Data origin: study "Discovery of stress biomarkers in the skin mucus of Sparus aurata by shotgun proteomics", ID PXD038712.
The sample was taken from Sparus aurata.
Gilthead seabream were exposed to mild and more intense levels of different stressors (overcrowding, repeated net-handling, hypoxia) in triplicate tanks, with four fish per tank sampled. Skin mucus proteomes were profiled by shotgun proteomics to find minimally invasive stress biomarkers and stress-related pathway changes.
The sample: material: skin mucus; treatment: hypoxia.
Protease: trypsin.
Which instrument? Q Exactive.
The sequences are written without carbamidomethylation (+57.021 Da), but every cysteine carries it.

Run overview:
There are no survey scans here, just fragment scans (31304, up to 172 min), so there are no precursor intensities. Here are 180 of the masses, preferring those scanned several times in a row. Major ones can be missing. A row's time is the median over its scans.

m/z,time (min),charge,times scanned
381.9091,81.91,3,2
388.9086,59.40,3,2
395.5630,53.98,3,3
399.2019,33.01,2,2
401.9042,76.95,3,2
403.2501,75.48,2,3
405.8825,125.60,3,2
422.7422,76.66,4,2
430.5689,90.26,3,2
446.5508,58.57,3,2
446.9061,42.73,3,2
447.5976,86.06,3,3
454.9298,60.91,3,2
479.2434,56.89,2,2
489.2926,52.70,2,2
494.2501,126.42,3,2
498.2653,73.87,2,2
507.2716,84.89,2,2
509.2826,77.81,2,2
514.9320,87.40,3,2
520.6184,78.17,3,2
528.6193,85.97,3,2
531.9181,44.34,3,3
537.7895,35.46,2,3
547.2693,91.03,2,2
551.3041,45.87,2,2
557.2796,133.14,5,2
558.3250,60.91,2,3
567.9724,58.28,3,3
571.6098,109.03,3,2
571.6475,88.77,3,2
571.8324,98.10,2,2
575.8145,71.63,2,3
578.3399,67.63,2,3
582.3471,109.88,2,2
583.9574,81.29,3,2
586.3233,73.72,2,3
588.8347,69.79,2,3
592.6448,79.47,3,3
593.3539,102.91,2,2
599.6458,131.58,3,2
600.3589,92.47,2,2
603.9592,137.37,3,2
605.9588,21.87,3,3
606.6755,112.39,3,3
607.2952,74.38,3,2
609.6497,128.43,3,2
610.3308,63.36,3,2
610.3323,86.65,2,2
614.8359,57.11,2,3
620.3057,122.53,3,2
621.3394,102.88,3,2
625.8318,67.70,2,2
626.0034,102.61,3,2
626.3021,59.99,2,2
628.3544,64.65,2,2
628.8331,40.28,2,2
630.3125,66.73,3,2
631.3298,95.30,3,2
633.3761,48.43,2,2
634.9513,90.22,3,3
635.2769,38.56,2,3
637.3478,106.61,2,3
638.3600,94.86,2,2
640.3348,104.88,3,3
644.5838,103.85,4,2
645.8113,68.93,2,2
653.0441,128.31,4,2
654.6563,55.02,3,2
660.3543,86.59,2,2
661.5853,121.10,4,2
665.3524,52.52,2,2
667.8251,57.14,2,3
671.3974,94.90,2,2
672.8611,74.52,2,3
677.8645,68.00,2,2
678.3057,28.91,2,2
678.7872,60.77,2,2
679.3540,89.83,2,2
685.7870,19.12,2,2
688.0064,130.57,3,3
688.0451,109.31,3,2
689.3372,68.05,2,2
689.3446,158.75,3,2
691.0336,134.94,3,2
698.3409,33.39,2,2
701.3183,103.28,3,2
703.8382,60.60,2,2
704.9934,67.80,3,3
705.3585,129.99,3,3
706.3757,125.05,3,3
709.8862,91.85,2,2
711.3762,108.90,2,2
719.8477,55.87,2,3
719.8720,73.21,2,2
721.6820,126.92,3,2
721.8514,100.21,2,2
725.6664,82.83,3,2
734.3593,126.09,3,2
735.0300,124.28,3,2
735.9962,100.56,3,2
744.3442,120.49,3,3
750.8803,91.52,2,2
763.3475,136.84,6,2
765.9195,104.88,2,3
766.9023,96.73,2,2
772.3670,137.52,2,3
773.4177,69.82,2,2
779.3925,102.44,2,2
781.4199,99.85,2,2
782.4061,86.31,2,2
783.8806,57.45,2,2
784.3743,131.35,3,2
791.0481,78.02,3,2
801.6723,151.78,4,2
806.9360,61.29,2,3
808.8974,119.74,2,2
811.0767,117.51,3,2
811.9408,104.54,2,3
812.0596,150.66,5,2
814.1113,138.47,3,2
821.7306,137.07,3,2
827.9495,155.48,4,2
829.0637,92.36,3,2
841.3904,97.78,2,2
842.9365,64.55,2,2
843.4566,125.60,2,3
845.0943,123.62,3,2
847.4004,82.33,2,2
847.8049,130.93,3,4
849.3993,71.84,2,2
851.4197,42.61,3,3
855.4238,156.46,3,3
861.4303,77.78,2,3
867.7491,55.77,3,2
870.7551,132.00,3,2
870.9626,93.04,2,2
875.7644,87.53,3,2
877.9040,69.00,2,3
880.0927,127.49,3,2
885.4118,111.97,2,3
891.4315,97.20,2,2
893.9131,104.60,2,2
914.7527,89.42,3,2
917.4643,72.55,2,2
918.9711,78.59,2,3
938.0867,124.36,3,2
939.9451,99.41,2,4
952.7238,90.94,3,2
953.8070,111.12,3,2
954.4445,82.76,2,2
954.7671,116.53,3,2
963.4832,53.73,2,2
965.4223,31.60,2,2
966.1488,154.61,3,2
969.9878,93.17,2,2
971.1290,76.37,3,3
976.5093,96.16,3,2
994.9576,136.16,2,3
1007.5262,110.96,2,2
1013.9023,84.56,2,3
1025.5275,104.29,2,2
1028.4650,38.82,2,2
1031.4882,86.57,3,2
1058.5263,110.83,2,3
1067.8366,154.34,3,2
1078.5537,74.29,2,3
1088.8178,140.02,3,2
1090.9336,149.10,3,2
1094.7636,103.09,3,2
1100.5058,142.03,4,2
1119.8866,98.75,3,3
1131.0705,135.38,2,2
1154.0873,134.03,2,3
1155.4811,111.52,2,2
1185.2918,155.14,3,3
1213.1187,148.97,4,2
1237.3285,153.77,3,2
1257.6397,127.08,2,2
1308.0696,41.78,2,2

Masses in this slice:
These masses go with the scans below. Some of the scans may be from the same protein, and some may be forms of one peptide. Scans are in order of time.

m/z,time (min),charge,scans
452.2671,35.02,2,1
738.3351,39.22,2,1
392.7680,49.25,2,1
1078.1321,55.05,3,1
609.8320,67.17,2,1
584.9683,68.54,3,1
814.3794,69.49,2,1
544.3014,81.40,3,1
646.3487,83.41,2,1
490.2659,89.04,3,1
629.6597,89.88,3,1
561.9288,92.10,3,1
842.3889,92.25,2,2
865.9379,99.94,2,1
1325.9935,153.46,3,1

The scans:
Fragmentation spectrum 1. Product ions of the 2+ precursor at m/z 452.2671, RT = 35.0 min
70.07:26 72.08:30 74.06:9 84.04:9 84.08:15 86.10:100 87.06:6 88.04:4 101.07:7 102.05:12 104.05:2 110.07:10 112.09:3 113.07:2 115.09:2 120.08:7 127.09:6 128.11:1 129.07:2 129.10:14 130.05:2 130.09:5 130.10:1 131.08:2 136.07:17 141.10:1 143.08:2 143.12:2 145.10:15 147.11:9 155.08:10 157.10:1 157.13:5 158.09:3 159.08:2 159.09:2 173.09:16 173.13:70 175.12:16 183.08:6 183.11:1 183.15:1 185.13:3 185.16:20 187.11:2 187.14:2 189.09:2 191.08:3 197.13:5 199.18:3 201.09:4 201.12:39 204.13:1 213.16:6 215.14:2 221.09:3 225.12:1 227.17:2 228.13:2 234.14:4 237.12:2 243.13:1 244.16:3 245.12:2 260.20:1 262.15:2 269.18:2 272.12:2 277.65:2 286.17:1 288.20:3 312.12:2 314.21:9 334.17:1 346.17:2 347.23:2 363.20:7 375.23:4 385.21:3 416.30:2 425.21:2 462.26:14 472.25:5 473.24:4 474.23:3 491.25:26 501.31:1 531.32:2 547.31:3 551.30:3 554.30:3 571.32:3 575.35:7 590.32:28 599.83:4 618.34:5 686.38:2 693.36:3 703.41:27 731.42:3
Labelled peaks:
m/z 175.12: y1 +R
m/z 262.15: y2 +S
m/z 363.20: y3 +T
m/z 491.25: y4 +Q
m/z 590.32: y5 +V
m/z 703.41: y6 +L
m/z 201.12: b2 +SL
m/z 314.21: b3 +L
m/z 158.09: y1-NH3
m/z 245.12: y2-NH3
m/z 346.17: y3-NH3
m/z 473.24: y4-H2O
m/z 474.23: y4-NH3
m/z 237.12: y4-H2O++
m/z 686.38: y6-NH3
m/z 183.11: b2-H2O
m/z 173.13: a2
m/z 185.16: internal-LV-CO
m/z 189.09: internal-TS
m/z 199.18: internal-LL-CO
m/z 213.16: internal-LV
m/z 227.17: internal-LL
m/z 228.13: internal-VQ
m/z 72.08: V immonium
m/z 74.06: T immonium
m/z 84.04: Q-NH3 immonium
m/z 86.10: L/I immonium
m/z 101.07: Q immonium
m/z 112.09: R-NH3 immonium
Potential peptides:
1. SLLVQTSR | very high, 99%

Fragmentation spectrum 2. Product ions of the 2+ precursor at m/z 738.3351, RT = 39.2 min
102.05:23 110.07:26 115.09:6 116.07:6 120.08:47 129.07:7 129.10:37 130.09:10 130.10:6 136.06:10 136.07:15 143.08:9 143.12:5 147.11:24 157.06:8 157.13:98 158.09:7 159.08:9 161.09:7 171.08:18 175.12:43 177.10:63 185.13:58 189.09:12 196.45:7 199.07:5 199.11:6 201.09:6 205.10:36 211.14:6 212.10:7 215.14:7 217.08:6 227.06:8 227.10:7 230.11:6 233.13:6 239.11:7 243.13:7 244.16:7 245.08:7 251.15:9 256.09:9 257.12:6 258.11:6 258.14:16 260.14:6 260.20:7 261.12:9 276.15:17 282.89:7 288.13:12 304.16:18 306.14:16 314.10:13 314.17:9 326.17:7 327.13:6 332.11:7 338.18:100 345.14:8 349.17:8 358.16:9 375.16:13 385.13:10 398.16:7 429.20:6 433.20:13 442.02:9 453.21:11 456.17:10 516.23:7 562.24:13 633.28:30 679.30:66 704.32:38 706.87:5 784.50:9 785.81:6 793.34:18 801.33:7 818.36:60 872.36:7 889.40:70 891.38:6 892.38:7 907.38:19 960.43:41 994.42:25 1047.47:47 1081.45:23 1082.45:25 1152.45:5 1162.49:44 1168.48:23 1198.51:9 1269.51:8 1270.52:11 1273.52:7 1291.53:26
Labelled peaks:
m/z 175.12: y1 +R
m/z 304.16: y2 +E
m/z 433.20: y3 +E
m/z 562.24: y4 +E
m/z 633.28: y5 +A
m/z 704.32: y6 +A
m/z 818.36: y7 +N
m/z 889.40: y8 +A
m/z 960.43: y9 +A
m/z 1047.47: y10 +S
m/z 1162.49: y11 +D
m/z 1291.53: y12 +E
m/z 185.13: b2 +AL
m/z 314.17: b3 +E
m/z 429.20: b4 +D
m/z 516.23: b5 +S
m/z 158.09: y1-NH3
m/z 801.33: y7-NH3
m/z 872.36: y8-NH3
m/z 1273.52: y12-H2O
m/z 157.13: a2
m/z 212.10: internal-SAA-H2O
m/z 230.11: internal-SAA
m/z 257.12: internal-AAN
m/z 314.10: internal-EDS-H2O
m/z 332.11: internal-EDS
m/z 345.14: internal-DSAA
m/z 358.16: internal-LED
m/z 102.05: E immonium
Potential peptides:
1. ALEDSAANAAEEER | very high, 99%
Likely co-fragmented peptide: GFTSSSNNPEDYR (2+), giving b2 205.10, b3 306.14, y2 338.18, y3 453.21, y5 679.30, y6 793.34, b9 892.38, y7 907.38, y8 994.42, y9 1081.45, y10 1168.48

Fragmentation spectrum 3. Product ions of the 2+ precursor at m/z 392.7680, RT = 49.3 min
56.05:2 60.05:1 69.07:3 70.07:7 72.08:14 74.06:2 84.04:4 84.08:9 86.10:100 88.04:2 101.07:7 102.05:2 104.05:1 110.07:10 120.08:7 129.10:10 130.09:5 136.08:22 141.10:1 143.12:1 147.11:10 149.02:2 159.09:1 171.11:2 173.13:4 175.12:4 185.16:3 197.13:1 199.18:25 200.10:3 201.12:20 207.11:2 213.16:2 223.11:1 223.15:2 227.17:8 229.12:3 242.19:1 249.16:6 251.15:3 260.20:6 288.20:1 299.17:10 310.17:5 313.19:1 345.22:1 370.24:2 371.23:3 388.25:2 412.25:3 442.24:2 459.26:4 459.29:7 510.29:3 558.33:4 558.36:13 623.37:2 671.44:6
Labelled peaks:
m/z 147.11: y1 +K
m/z 260.20: y2 +L
m/z 388.25: y3 +Q
m/z 459.29: y4 +A
m/z 558.36: y5 +V
m/z 671.44: y6 +L
m/z 227.17: b2 +IL
m/z 129.10: y1-H2O
m/z 130.09: y1-NH3
m/z 242.19: y2-H2O
m/z 370.24: y3-H2O
m/z 371.23: y3-NH3
m/z 199.18: a2
m/z 143.12: internal-VA-CO
m/z 171.11: internal-VA
m/z 185.16: internal-LV-CO
m/z 200.10: internal-AQ
m/z 213.16: internal-LV
m/z 299.17: internal-VAQ
m/z 313.19: internal-AQL
m/z 412.25: internal-LVAQ
m/z 72.08: V immonium
m/z 84.04: Q-NH3 immonium
m/z 84.08: K-NH3 immonium
m/z 86.10: L/I immonium
m/z 101.07: Q immonium
Potential peptides:
1. ILVAQLK | very high, 98%

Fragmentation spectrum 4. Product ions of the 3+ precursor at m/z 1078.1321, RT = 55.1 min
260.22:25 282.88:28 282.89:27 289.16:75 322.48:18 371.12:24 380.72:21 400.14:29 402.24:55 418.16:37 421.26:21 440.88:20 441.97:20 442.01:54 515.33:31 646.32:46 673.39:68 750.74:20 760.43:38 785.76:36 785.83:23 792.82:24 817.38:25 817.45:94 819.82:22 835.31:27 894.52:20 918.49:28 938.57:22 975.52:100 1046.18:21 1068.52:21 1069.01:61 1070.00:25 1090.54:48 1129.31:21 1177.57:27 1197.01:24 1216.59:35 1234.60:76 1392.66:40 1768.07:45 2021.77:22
Labelled peaks:
m/z 289.16: y2 +NR
m/z 402.24: y3 +L
m/z 515.33: y4 +L
m/z 673.39: y6 +GT
m/z 760.43: y7 +S
m/z 380.72: y7++
m/z 817.45: y8 +G
m/z 918.49: y9 +T
m/z 975.52: y10 +G
m/z 1090.54: y11 +D
m/z 1177.57: y12 +S
m/z 1234.60: y13 +G
m/z 1392.66: y15 +GT
m/z 1216.59: y13-H2O
m/z 817.38: y18-H2O++
Potential peptides:
1. VTEGSDGTGSDGTGSDGTGSDGTGSDGTGSGTLLNR | high, 90%

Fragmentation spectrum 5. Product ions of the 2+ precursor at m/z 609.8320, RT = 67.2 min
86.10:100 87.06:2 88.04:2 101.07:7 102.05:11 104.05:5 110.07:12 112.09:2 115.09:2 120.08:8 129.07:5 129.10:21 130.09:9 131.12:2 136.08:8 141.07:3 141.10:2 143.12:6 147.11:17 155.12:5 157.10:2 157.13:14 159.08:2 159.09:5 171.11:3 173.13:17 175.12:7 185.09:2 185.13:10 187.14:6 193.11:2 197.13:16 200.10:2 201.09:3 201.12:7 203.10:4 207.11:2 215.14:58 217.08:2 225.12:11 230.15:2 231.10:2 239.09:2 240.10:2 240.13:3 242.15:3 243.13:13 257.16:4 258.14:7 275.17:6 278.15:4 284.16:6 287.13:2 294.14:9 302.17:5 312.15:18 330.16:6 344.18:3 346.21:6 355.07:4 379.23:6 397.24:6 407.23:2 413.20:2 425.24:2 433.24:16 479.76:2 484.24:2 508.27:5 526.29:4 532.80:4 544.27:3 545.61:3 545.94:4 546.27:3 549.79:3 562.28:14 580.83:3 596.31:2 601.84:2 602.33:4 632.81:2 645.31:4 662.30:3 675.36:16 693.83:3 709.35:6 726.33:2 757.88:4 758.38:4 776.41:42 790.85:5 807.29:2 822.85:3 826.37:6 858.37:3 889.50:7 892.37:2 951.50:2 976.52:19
Labelled peaks:
m/z 147.11: y1 +K
m/z 275.17: y2 +Q
m/z 346.21: y3 +A
m/z 433.24: y4 +S
m/z 562.28: y5 +E
m/z 675.36: y6 +L
m/z 776.41: y7 +T
m/z 889.50: y8 +I
m/z 976.52: y9 +S
m/z 243.13: b2 +EL
m/z 330.16: b3 +S
m/z 129.10: y1-H2O
m/z 130.09: y1-NH3
m/z 257.16: y2-H2O
m/z 258.14: y2-NH3
m/z 544.27: y5-H2O
m/z 479.76: y9-H2O++
m/z 225.12: b2-H2O
m/z 312.15: b3-H2O
m/z 425.24: b4-H2O
m/z 526.29: b5-H2O
m/z 102.05: a1
m/z 215.14: a2
m/z 302.17: a3
m/z 141.07: internal-SA-H2O
m/z 159.08: internal-SA
m/z 173.13: internal-LS-CO
m/z 200.10: internal-AQ
m/z 201.12: internal-LS
m/z 217.08: internal-ES
m/z 287.13: internal-SAQ
m/z 344.18: internal-TLE
m/z 86.10: L/I immonium
m/z 101.07: Q immonium
Potential peptides:
1. ELSITLESAQK | very high, 99%

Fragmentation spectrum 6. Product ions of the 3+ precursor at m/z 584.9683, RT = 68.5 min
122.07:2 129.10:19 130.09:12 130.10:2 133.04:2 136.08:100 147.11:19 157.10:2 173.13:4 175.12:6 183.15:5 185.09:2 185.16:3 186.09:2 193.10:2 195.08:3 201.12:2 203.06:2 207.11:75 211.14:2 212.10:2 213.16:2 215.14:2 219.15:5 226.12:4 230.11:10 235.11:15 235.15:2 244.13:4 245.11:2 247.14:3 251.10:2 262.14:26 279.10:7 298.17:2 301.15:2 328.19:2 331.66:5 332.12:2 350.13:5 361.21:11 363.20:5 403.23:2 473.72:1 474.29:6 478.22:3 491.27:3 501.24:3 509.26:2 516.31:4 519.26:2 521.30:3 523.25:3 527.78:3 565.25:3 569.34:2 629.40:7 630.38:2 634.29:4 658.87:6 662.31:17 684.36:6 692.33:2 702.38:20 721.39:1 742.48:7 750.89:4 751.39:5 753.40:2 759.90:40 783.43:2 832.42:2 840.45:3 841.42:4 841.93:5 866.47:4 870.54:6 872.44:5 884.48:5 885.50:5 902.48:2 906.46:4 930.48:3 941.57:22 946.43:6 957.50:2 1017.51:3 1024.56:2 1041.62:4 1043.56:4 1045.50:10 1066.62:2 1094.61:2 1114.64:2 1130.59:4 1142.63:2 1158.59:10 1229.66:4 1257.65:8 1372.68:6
Labelled peaks:
m/z 147.11: y1 +K
m/z 262.14: y2 +D
m/z 361.21: y3 +V
m/z 474.29: y4 +L
m/z 630.38: y6 +GV
m/z 885.50: y9 +PSA
m/z 521.30: y10++ +R
m/z 658.87: y12++ +FQ
m/z 702.38: y13++ +S
m/z 759.90: y14++ +D
m/z 841.42: y15++ +Y
m/z 235.11: b2 +AY
m/z 350.13: b3 +D
m/z 129.10: y1-H2O
m/z 130.09: y1-NH3
m/z 244.13: y2-H2O
m/z 245.11: y2-NH3
m/z 1024.56: y10-NH3
m/z 750.89: y14-H2O++
m/z 751.39: y14-NH3++
m/z 832.42: y15-H2O++
m/z 332.12: b3-H2O
m/z 207.11: a2
m/z 157.10: internal-GV
m/z 185.09: internal-PS
m/z 185.16: internal-VL-CO
m/z 203.06: internal-DS
m/z 213.16: internal-VL
m/z 251.10: internal-YD-CO
m/z 279.10: internal-YD
m/z 328.19: internal-LVD
m/z 519.26: internal-SFQR
m/z 136.08: Y immonium
m/z 841.93: y15++ M+1
Potential peptides:
1. AYDSFQRPSAGVLVDK | very high, 99%

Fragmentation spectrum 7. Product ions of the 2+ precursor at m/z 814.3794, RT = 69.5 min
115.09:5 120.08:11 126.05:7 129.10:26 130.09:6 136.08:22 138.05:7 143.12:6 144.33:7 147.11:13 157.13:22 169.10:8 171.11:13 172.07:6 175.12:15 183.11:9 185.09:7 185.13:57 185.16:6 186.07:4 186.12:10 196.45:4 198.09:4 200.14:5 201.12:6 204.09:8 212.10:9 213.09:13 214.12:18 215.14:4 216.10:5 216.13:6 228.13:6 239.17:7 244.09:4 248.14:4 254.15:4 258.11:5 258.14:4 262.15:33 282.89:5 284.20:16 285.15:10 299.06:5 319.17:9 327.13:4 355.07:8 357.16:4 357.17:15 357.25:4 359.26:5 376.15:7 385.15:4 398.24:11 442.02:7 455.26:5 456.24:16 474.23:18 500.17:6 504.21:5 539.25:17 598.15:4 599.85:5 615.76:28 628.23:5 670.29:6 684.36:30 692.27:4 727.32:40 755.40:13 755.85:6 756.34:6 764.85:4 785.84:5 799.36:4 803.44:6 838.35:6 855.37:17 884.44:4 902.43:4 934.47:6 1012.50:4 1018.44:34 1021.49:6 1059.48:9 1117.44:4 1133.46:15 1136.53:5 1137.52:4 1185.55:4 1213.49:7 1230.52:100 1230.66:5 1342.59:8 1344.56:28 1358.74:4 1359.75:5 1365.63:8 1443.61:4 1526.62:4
Labelled peaks:
m/z 175.12: y1 +R
m/z 262.15: y2 +S
m/z 319.17: y3 +G
m/z 539.25: y5 +GY
m/z 670.29: y6 +M
m/z 727.32: y7 +G
m/z 855.37: y8 +Q
m/z 1018.44: y9 +Y
m/z 1133.46: y10 +D
m/z 1230.52: y11 +P
m/z 615.76: y11++
m/z 1344.56: y12 +N
m/z 185.13: b2 +IA
m/z 284.20: b3 +V
m/z 398.24: b4 +N
m/z 838.35: y8-NH3
m/z 1213.49: y11-NH3
m/z 157.13: a2
m/z 143.12: internal-AV-CO
m/z 171.11: internal-AV
m/z 185.09: internal-PD-CO
m/z 186.12: internal-VN-CO
m/z 212.10: internal-NP
m/z 213.09: internal-PD
m/z 214.12: internal-VN
m/z 285.15: internal-AVN
m/z 327.13: internal-NPD
m/z 376.15: internal-PDY
m/z 504.21: internal-PDYQ
m/z 692.27: internal-PDYQGM
m/z 136.08: Y immonium
Potential peptides:
1. IAVNPDYQGMGYGSR | very high, 99%

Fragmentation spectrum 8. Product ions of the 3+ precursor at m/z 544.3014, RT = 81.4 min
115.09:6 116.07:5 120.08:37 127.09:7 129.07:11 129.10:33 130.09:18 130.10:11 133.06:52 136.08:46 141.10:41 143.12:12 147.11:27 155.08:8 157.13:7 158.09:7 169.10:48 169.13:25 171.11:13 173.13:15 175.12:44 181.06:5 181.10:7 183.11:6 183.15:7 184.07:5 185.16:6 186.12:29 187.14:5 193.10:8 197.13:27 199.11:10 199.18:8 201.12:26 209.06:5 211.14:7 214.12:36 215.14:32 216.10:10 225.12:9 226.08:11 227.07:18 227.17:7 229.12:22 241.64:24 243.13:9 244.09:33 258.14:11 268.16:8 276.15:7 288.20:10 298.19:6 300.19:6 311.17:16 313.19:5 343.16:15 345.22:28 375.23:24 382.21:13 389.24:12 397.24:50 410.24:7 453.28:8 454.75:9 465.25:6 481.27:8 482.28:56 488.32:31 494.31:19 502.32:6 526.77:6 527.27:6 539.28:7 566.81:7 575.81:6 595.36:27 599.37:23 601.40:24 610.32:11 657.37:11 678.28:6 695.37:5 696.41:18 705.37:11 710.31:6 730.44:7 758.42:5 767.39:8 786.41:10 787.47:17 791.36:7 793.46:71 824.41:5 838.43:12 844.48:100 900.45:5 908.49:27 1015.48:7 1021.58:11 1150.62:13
Labelled peaks: none
Potential peptides: no reliable match

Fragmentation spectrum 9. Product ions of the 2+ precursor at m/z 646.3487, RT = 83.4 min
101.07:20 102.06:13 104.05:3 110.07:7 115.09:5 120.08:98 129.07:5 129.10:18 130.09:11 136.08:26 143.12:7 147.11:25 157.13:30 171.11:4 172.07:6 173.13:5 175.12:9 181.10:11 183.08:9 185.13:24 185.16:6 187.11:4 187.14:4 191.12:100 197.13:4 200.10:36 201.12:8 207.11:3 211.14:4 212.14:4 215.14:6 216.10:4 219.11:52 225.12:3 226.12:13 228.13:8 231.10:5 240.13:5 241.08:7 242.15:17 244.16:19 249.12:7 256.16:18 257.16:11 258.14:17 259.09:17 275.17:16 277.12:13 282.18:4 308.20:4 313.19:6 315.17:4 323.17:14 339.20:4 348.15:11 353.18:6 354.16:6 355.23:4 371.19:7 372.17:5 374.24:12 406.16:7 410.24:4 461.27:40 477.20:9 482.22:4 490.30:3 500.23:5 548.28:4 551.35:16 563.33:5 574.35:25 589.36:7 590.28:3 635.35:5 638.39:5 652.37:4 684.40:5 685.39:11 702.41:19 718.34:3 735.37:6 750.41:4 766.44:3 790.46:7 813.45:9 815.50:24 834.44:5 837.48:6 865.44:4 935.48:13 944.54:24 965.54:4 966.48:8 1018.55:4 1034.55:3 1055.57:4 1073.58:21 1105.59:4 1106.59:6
Labelled peaks:
m/z 147.11: y1 +K
m/z 275.17: y2 +Q
m/z 374.24: y3 +V
m/z 461.27: y4 +S
m/z 574.35: y5 +I
m/z 702.41: y6 +Q
m/z 815.50: y7 +L
m/z 944.54: y8 +E
m/z 1073.58: y9 +E
m/z 219.11: b2 +AF
m/z 348.15: b3 +E
m/z 477.20: b4 +E
m/z 590.28: b5 +L
m/z 718.34: b6 +Q
m/z 129.10: y1-H2O
m/z 130.09: y1-NH3
m/z 257.16: y2-H2O
m/z 258.14: y2-NH3
m/z 684.40: y6-H2O
m/z 685.39: y6-NH3
m/z 1055.57: y9-H2O
m/z 191.12: a2
m/z 173.13: internal-IS-CO
m/z 187.11: internal-SV
m/z 201.12: internal-IS
m/z 228.13: internal-VQ
m/z 231.10: internal-EE-CO
m/z 241.08: internal-EE-H2O
m/z 242.15: internal-LQ
m/z 249.12: internal-FE-CO
m/z 259.09: internal-EE
m/z 277.12: internal-FE
m/z 315.17: internal-SVQ
m/z 353.18: internal-ELQ-H2O
m/z 354.16: internal-EEL-H2O
m/z 355.23: internal-LQI
m/z 371.19: internal-ELQ
m/z 372.17: internal-EEL
m/z 406.16: internal-FEE
m/z 500.23: internal-EELQ
m/z 101.07: Q immonium
m/z 102.06: E immonium
m/z 120.08: F immonium
Potential peptides:
1. AFEELQISVQK | very high, 99%

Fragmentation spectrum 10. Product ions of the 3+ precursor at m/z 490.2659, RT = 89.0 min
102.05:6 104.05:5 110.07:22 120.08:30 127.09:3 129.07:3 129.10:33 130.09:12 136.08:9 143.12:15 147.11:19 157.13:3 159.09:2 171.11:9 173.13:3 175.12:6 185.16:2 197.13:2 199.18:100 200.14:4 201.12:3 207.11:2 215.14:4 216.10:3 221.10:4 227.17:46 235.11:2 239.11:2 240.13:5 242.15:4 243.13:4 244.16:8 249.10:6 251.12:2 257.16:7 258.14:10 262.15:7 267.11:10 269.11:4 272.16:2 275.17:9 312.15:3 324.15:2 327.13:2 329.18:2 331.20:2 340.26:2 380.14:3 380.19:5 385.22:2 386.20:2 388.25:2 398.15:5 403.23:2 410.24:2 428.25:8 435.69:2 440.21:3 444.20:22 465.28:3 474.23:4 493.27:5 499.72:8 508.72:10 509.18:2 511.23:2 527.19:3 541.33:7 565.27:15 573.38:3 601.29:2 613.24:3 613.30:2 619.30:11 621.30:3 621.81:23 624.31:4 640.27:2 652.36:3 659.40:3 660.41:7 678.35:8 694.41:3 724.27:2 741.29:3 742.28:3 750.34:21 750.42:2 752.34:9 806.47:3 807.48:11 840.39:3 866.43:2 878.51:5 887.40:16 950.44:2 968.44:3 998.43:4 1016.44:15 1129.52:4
Labelled peaks:
m/z 147.11: y1 +K
m/z 275.17: y2 +Q
m/z 403.23: y3 +Q
m/z 619.30: y5 +ES
m/z 750.34: y6 +M
m/z 887.40: y7 +H
m/z 444.20: y7++
m/z 1016.44: y8 +E
m/z 508.72: y8++
m/z 1129.52: y9 +I
m/z 565.27: y9++
m/z 621.81: y10++ +L
m/z 678.35: y11++ +L
m/z 227.17: b2 +IL
m/z 340.26: b3 +L
m/z 129.10: y1-H2O
m/z 130.09: y1-NH3
m/z 257.16: y2-H2O
m/z 258.14: y2-NH3
m/z 385.22: y3-H2O
m/z 386.20: y3-NH3
m/z 601.29: y5-H2O
m/z 435.69: y7-NH3++
m/z 998.43: y8-H2O
m/z 499.72: y8-H2O++
m/z 613.30: y10-NH3++
m/z 199.18: a2
m/z 215.14: internal-IE-CO
m/z 216.10: internal-SQ
m/z 239.11: internal-EH-CO
m/z 243.13: internal-IE
m/z 249.10: internal-EH-H2O
m/z 267.11: internal-EH
m/z 269.11: internal-HM
m/z 380.14: internal-EHM-H2O
m/z 380.19: internal-IEH
m/z 398.15: internal-EHM
m/z 493.27: internal-LIEH
m/z 511.23: internal-IEHM
m/z 527.19: internal-EHME
m/z 102.05: E immonium
m/z 104.05: M immonium
m/z 110.07: H immonium
Potential peptides:
1. ILLIEHMESQQK | very high, 99%

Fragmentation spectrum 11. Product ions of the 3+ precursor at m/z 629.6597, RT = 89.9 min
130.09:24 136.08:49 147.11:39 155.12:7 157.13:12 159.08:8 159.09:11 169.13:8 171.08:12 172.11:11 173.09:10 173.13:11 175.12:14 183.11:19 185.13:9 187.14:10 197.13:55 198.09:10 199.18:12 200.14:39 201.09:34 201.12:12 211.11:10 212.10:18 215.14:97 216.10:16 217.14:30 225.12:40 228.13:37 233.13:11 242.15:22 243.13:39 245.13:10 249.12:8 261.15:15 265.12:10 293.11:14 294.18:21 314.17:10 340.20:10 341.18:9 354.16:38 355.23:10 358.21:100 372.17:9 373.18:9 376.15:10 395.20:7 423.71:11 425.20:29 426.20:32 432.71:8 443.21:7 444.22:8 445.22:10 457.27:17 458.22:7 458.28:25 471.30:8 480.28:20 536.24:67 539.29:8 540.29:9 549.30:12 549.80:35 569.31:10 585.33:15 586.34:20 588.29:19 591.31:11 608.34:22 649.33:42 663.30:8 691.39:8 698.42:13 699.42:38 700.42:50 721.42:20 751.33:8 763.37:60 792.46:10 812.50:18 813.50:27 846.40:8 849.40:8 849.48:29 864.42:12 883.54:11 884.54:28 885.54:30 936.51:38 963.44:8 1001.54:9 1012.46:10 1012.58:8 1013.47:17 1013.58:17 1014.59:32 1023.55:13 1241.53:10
Labelled peaks:
m/z 147.11: y1 +K
m/z 294.18: y2 +F
m/z 197.13: y3++ +V
m/z 480.28: y4 +S
m/z 608.34: y5 +Q
m/z 721.42: y6 +I
m/z 792.46: y7 +A
m/z 849.48: y8 +G
m/z 936.51: y9 +S
m/z 1023.55: y10 +S
m/z 536.24: b4
m/z 649.33: b5 +L
m/z 763.37: b6 +N
m/z 864.42: b7 +T
m/z 432.71: b7++
m/z 130.09: y1-NH3
m/z 591.31: y5-NH3
m/z 846.40: b7-H2O
m/z 423.71: b7-H2O++
m/z 198.09: internal-SGA-H2O
m/z 216.10: internal-SGA
m/z 242.15: internal-GAI
m/z 136.08: Y immonium
Potential peptides:
1. RYTDLNTSSGAIQSVFK | very high, 99%

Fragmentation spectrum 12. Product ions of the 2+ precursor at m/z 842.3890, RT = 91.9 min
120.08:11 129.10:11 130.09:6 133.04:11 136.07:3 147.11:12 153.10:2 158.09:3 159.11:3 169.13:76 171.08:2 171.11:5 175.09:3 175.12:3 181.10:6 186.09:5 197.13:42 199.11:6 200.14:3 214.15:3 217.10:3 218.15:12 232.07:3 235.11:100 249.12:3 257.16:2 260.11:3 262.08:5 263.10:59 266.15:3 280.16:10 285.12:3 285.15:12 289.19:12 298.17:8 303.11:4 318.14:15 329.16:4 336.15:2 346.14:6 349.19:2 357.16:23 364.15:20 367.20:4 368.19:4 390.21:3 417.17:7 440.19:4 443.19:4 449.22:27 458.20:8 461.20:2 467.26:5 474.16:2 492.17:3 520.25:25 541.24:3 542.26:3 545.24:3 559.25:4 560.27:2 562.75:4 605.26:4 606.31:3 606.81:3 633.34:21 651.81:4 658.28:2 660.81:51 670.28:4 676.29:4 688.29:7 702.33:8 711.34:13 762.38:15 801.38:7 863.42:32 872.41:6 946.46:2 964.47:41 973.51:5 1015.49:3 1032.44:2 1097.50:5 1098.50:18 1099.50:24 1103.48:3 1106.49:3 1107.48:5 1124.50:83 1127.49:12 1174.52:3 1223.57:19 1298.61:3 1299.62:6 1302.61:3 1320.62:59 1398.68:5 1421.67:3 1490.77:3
Labelled peaks:
m/z 147.11: y1 +K
m/z 218.15: y2 +A
m/z 289.19: y3 +A
m/z 449.22: y4 +C
m/z 520.25: y5 +A
m/z 633.34: y6 +L
m/z 762.38: y7 +E
m/z 863.42: y8 +T
m/z 964.47: y9 +T
m/z 1124.50: y10 +C
m/z 562.75: y10++
m/z 1223.57: y11 +V
m/z 1320.62: y12 +P
m/z 660.81: y12++
m/z 1421.67: y13 +T
m/z 711.34: y13++
m/z 263.10: b2 +DF
m/z 364.15: b3 +T
m/z 461.20: b4 +P
m/z 560.27: b5 +V
m/z 129.10: y1-H2O
m/z 130.09: y1-NH3
m/z 200.14: y2-H2O
m/z 946.46: y9-H2O
m/z 1106.49: y10-H2O
m/z 1107.48: y10-NH3
m/z 1302.61: y12-H2O
m/z 651.81: y12-H2O++
m/z 702.33: y13-H2O++
m/z 346.14: b3-H2O
m/z 443.19: b4-H2O
m/z 542.26: b5-H2O
m/z 235.11: a2
m/z 336.15: a3
m/z 169.13: internal-PV-CO
m/z 171.11: internal-TP-CO
m/z 181.10: internal-TP-H2O
m/z 197.13: internal-PV
m/z 199.11: internal-TP
m/z 232.07: internal-AC
m/z 249.12: internal-FT
m/z 260.11: internal-VC
m/z 262.08: internal-CT
m/z 280.16: internal-TPV-H2O
m/z 298.17: internal-TPV
m/z 303.11: internal-ACA
m/z 357.16: internal-PVC
m/z 458.20: internal-TPVC
m/z 492.17: internal-CTTE
m/z 559.25: internal-PVCTT
m/z 688.29: internal-PVCTTE
m/z 120.08: F immonium
m/z 133.04: C(cam) immonium
Potential peptides:
1. DFTPVCTTELACAAK | very high, 99%

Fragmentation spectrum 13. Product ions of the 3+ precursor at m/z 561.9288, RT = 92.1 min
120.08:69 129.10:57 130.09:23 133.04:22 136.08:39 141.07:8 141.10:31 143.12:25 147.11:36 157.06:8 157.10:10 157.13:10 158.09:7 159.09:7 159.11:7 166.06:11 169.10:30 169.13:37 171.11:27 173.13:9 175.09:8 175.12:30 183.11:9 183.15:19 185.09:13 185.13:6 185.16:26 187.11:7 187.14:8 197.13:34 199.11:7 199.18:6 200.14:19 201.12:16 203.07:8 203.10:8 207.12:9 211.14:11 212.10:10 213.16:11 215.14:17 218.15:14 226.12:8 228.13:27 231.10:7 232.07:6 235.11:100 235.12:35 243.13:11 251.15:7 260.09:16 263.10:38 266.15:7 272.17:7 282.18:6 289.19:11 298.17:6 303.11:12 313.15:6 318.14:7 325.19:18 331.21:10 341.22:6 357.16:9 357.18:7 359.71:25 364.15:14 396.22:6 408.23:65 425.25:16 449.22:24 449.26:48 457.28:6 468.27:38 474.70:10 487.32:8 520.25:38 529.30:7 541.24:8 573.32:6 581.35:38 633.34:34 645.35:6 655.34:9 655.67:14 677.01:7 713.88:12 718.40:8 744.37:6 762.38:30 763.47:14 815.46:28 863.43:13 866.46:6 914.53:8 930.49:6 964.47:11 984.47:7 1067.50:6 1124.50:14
Same neutral mass as scan 12, in a different charge state and at about the same time. The peaks in common include that scan's y3, y4, y5, y6, y7, y8, y9 and y10.
Labelled peaks:
m/z 147.11: y1 +K
m/z 218.15: y2 +A
m/z 289.19: y3 +A
m/z 449.22: y4 +C
m/z 520.25: y5 +A
m/z 633.34: y6 +L
m/z 762.38: y7 +E
m/z 863.43: y8 +T
m/z 964.47: y9 +T
m/z 1124.50: y10 +C
m/z 263.10: b2 +DF
m/z 364.15: b3 +T
m/z 129.10: y1-H2O
m/z 130.09: y1-NH3
m/z 200.14: y2-H2O
m/z 201.12: y2-NH3
m/z 744.37: y7-H2O
m/z 235.11: a2
m/z 298.17: internal-TPV
m/z 303.11: internal-ACA
m/z 357.16: internal-PVC
m/z 120.08: F immonium
m/z 133.04: C(cam) immonium
Potential peptides:
1. DFTPVCTTELACAAK | very high, 99%

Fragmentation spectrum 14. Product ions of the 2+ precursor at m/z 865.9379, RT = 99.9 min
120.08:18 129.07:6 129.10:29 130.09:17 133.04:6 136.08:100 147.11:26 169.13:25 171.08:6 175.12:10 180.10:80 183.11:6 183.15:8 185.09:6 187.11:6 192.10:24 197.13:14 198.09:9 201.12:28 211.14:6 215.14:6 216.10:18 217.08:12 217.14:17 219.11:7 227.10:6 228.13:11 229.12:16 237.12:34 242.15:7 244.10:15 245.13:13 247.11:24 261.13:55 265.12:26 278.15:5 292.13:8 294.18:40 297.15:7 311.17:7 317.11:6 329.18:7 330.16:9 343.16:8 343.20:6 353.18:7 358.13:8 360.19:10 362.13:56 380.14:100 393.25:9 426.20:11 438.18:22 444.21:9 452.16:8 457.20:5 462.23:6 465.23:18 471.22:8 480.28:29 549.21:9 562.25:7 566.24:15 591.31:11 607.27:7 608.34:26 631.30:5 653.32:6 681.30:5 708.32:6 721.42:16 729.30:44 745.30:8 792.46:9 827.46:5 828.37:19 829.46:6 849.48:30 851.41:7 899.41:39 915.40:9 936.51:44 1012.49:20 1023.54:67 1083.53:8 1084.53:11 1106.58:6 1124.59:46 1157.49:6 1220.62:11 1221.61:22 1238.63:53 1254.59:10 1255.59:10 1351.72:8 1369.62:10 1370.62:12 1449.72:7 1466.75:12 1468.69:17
Relative to scan 11, this peptide measures about 156.10 Da lighter. Shared peaks include that scan's y2, y4, y5, y6, y7, y8, y9 and y10. Shifted by that mass: scan 11's b4 to 380.14 (b3 here), b6 to 607.27 (b5 here), b7 to 708.32 (b6 here).
Labelled peaks:
m/z 147.11: y1 +K
m/z 294.18: y2 +F
m/z 393.25: y3 +V
m/z 480.28: y4 +S
m/z 608.34: y5 +Q
m/z 721.42: y6 +I
m/z 792.46: y7 +A
m/z 849.48: y8 +G
m/z 936.51: y9 +S
m/z 1023.54: y10 +S
m/z 1124.59: y11 +T
m/z 1238.63: y12 +N
m/z 1351.72: y13 +L
m/z 1466.75: y14 +D
m/z 265.12: b2 +YT
m/z 380.14: b3 +D
m/z 607.27: b5 +LN
m/z 708.32: b6 +T
m/z 129.10: y1-H2O
m/z 130.09: y1-NH3
m/z 591.31: y5-NH3
m/z 1106.58: y11-H2O
m/z 1220.62: y12-H2O
m/z 1221.61: y12-NH3
m/z 1449.72: y14-NH3
m/z 247.11: b2-H2O
m/z 362.13: b3-H2O
m/z 237.12: a2
m/z 129.07: internal-GA
m/z 187.11: internal-SV
m/z 198.09: internal-NT-H2O
m/z 201.12: internal-DL-CO
m/z 216.10: internal-NT
m/z 217.08: internal-TD
m/z 228.13: internal-LN
m/z 229.12: internal-DL
m/z 242.15: internal-IQ
m/z 311.17: internal-LNT-H2O
m/z 329.18: internal-LNT
m/z 330.16: internal-TDL
m/z 343.16: internal-DLN
m/z 444.21: internal-TDLN
m/z 462.23: internal-QSVF
m/z 120.08: F immonium
m/z 136.08: Y immonium
Potential peptides:
1. YTDLNTSSGAIQSVFK | high, 90%

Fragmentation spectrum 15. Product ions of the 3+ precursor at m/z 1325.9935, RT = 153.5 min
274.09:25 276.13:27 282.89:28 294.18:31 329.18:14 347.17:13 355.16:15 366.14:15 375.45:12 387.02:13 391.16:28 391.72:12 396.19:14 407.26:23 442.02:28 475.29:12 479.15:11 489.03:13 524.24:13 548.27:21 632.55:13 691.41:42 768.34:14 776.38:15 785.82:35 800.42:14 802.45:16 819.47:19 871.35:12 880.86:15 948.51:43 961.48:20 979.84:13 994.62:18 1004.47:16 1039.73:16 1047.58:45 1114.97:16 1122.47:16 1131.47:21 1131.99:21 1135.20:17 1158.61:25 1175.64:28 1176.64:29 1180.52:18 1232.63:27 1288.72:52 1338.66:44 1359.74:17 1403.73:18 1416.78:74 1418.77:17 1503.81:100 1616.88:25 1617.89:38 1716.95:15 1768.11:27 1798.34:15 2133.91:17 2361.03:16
Labelled peaks:
m/z 294.18: y2 +FK
m/z 407.26: y3 +L
m/z 691.41: y6 +GNL
m/z 819.47: y7 +Q
m/z 948.51: y8 +E
m/z 1047.58: y9 +V
m/z 1175.64: y10 +Q
m/z 1288.72: y11 +L
m/z 1416.78: y13 +GA
m/z 1503.81: y14 +S
m/z 1616.88: y15 +L
m/z 1180.52: b21++
m/z 802.45: y7-NH3
m/z 1158.61: y10-NH3
m/z 1122.47: b20-NH3++
m/z 276.13: internal-FQ
m/z 329.18: internal-LSGA
m/z 347.17: internal-AFQ
m/z 1176.64: y10 M+1
m/z 1617.89: y15 M+1
Potential peptides:
1. SSSYGDDFNSLNERLNDAFQVLSGALQVEQGNLLFK | high, 90%

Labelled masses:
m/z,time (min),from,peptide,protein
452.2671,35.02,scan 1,SLLVQTSR,RPL3
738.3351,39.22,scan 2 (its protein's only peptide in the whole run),ALEDSAANAAEEER,SWAP70 (rests on one peptide)
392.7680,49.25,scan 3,ILVAQLK,MLKL
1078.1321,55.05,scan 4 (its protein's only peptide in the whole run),VTEGSDGTGSDGTGSDGTGSDGTGSDGTGSGTLLNR,NACHT domain-containing protein (A0A671TNK1) (rests on one peptide)
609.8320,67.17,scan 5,ELSITLESAQK,MLKL
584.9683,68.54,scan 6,AYDSFQRPSAGVLVDK,a variant or close relative of MLKL
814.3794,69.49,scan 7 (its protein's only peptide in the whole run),IAVNPDYQGMGYGSR,NAT10 (rests on one peptide)
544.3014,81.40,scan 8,no label,-
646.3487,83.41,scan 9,AFEELQISVQK,MLKL
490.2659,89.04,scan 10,ILLIEHMESQQK,MLKL
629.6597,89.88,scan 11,RYTDLNTSSGAIQSVFK,MLKL
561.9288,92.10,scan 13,DFTPVCTTELACAAK,prdx6
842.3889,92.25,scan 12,DFTPVCTTELACAAK,prdx6
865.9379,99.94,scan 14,YTDLNTSSGAIQSVFK,MLKL
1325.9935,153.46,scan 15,SSSYGDDFNSLNERLNDAFQVLSGALQVEQGNLLFK,MLKL

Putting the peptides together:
- Scans 3, 5, 6, 9, 10, 11, 14 and 15: 8 peptides of Mixed lineage kinase domain like pseudokinase (MLKL, A0A671U353) or of its close relatives.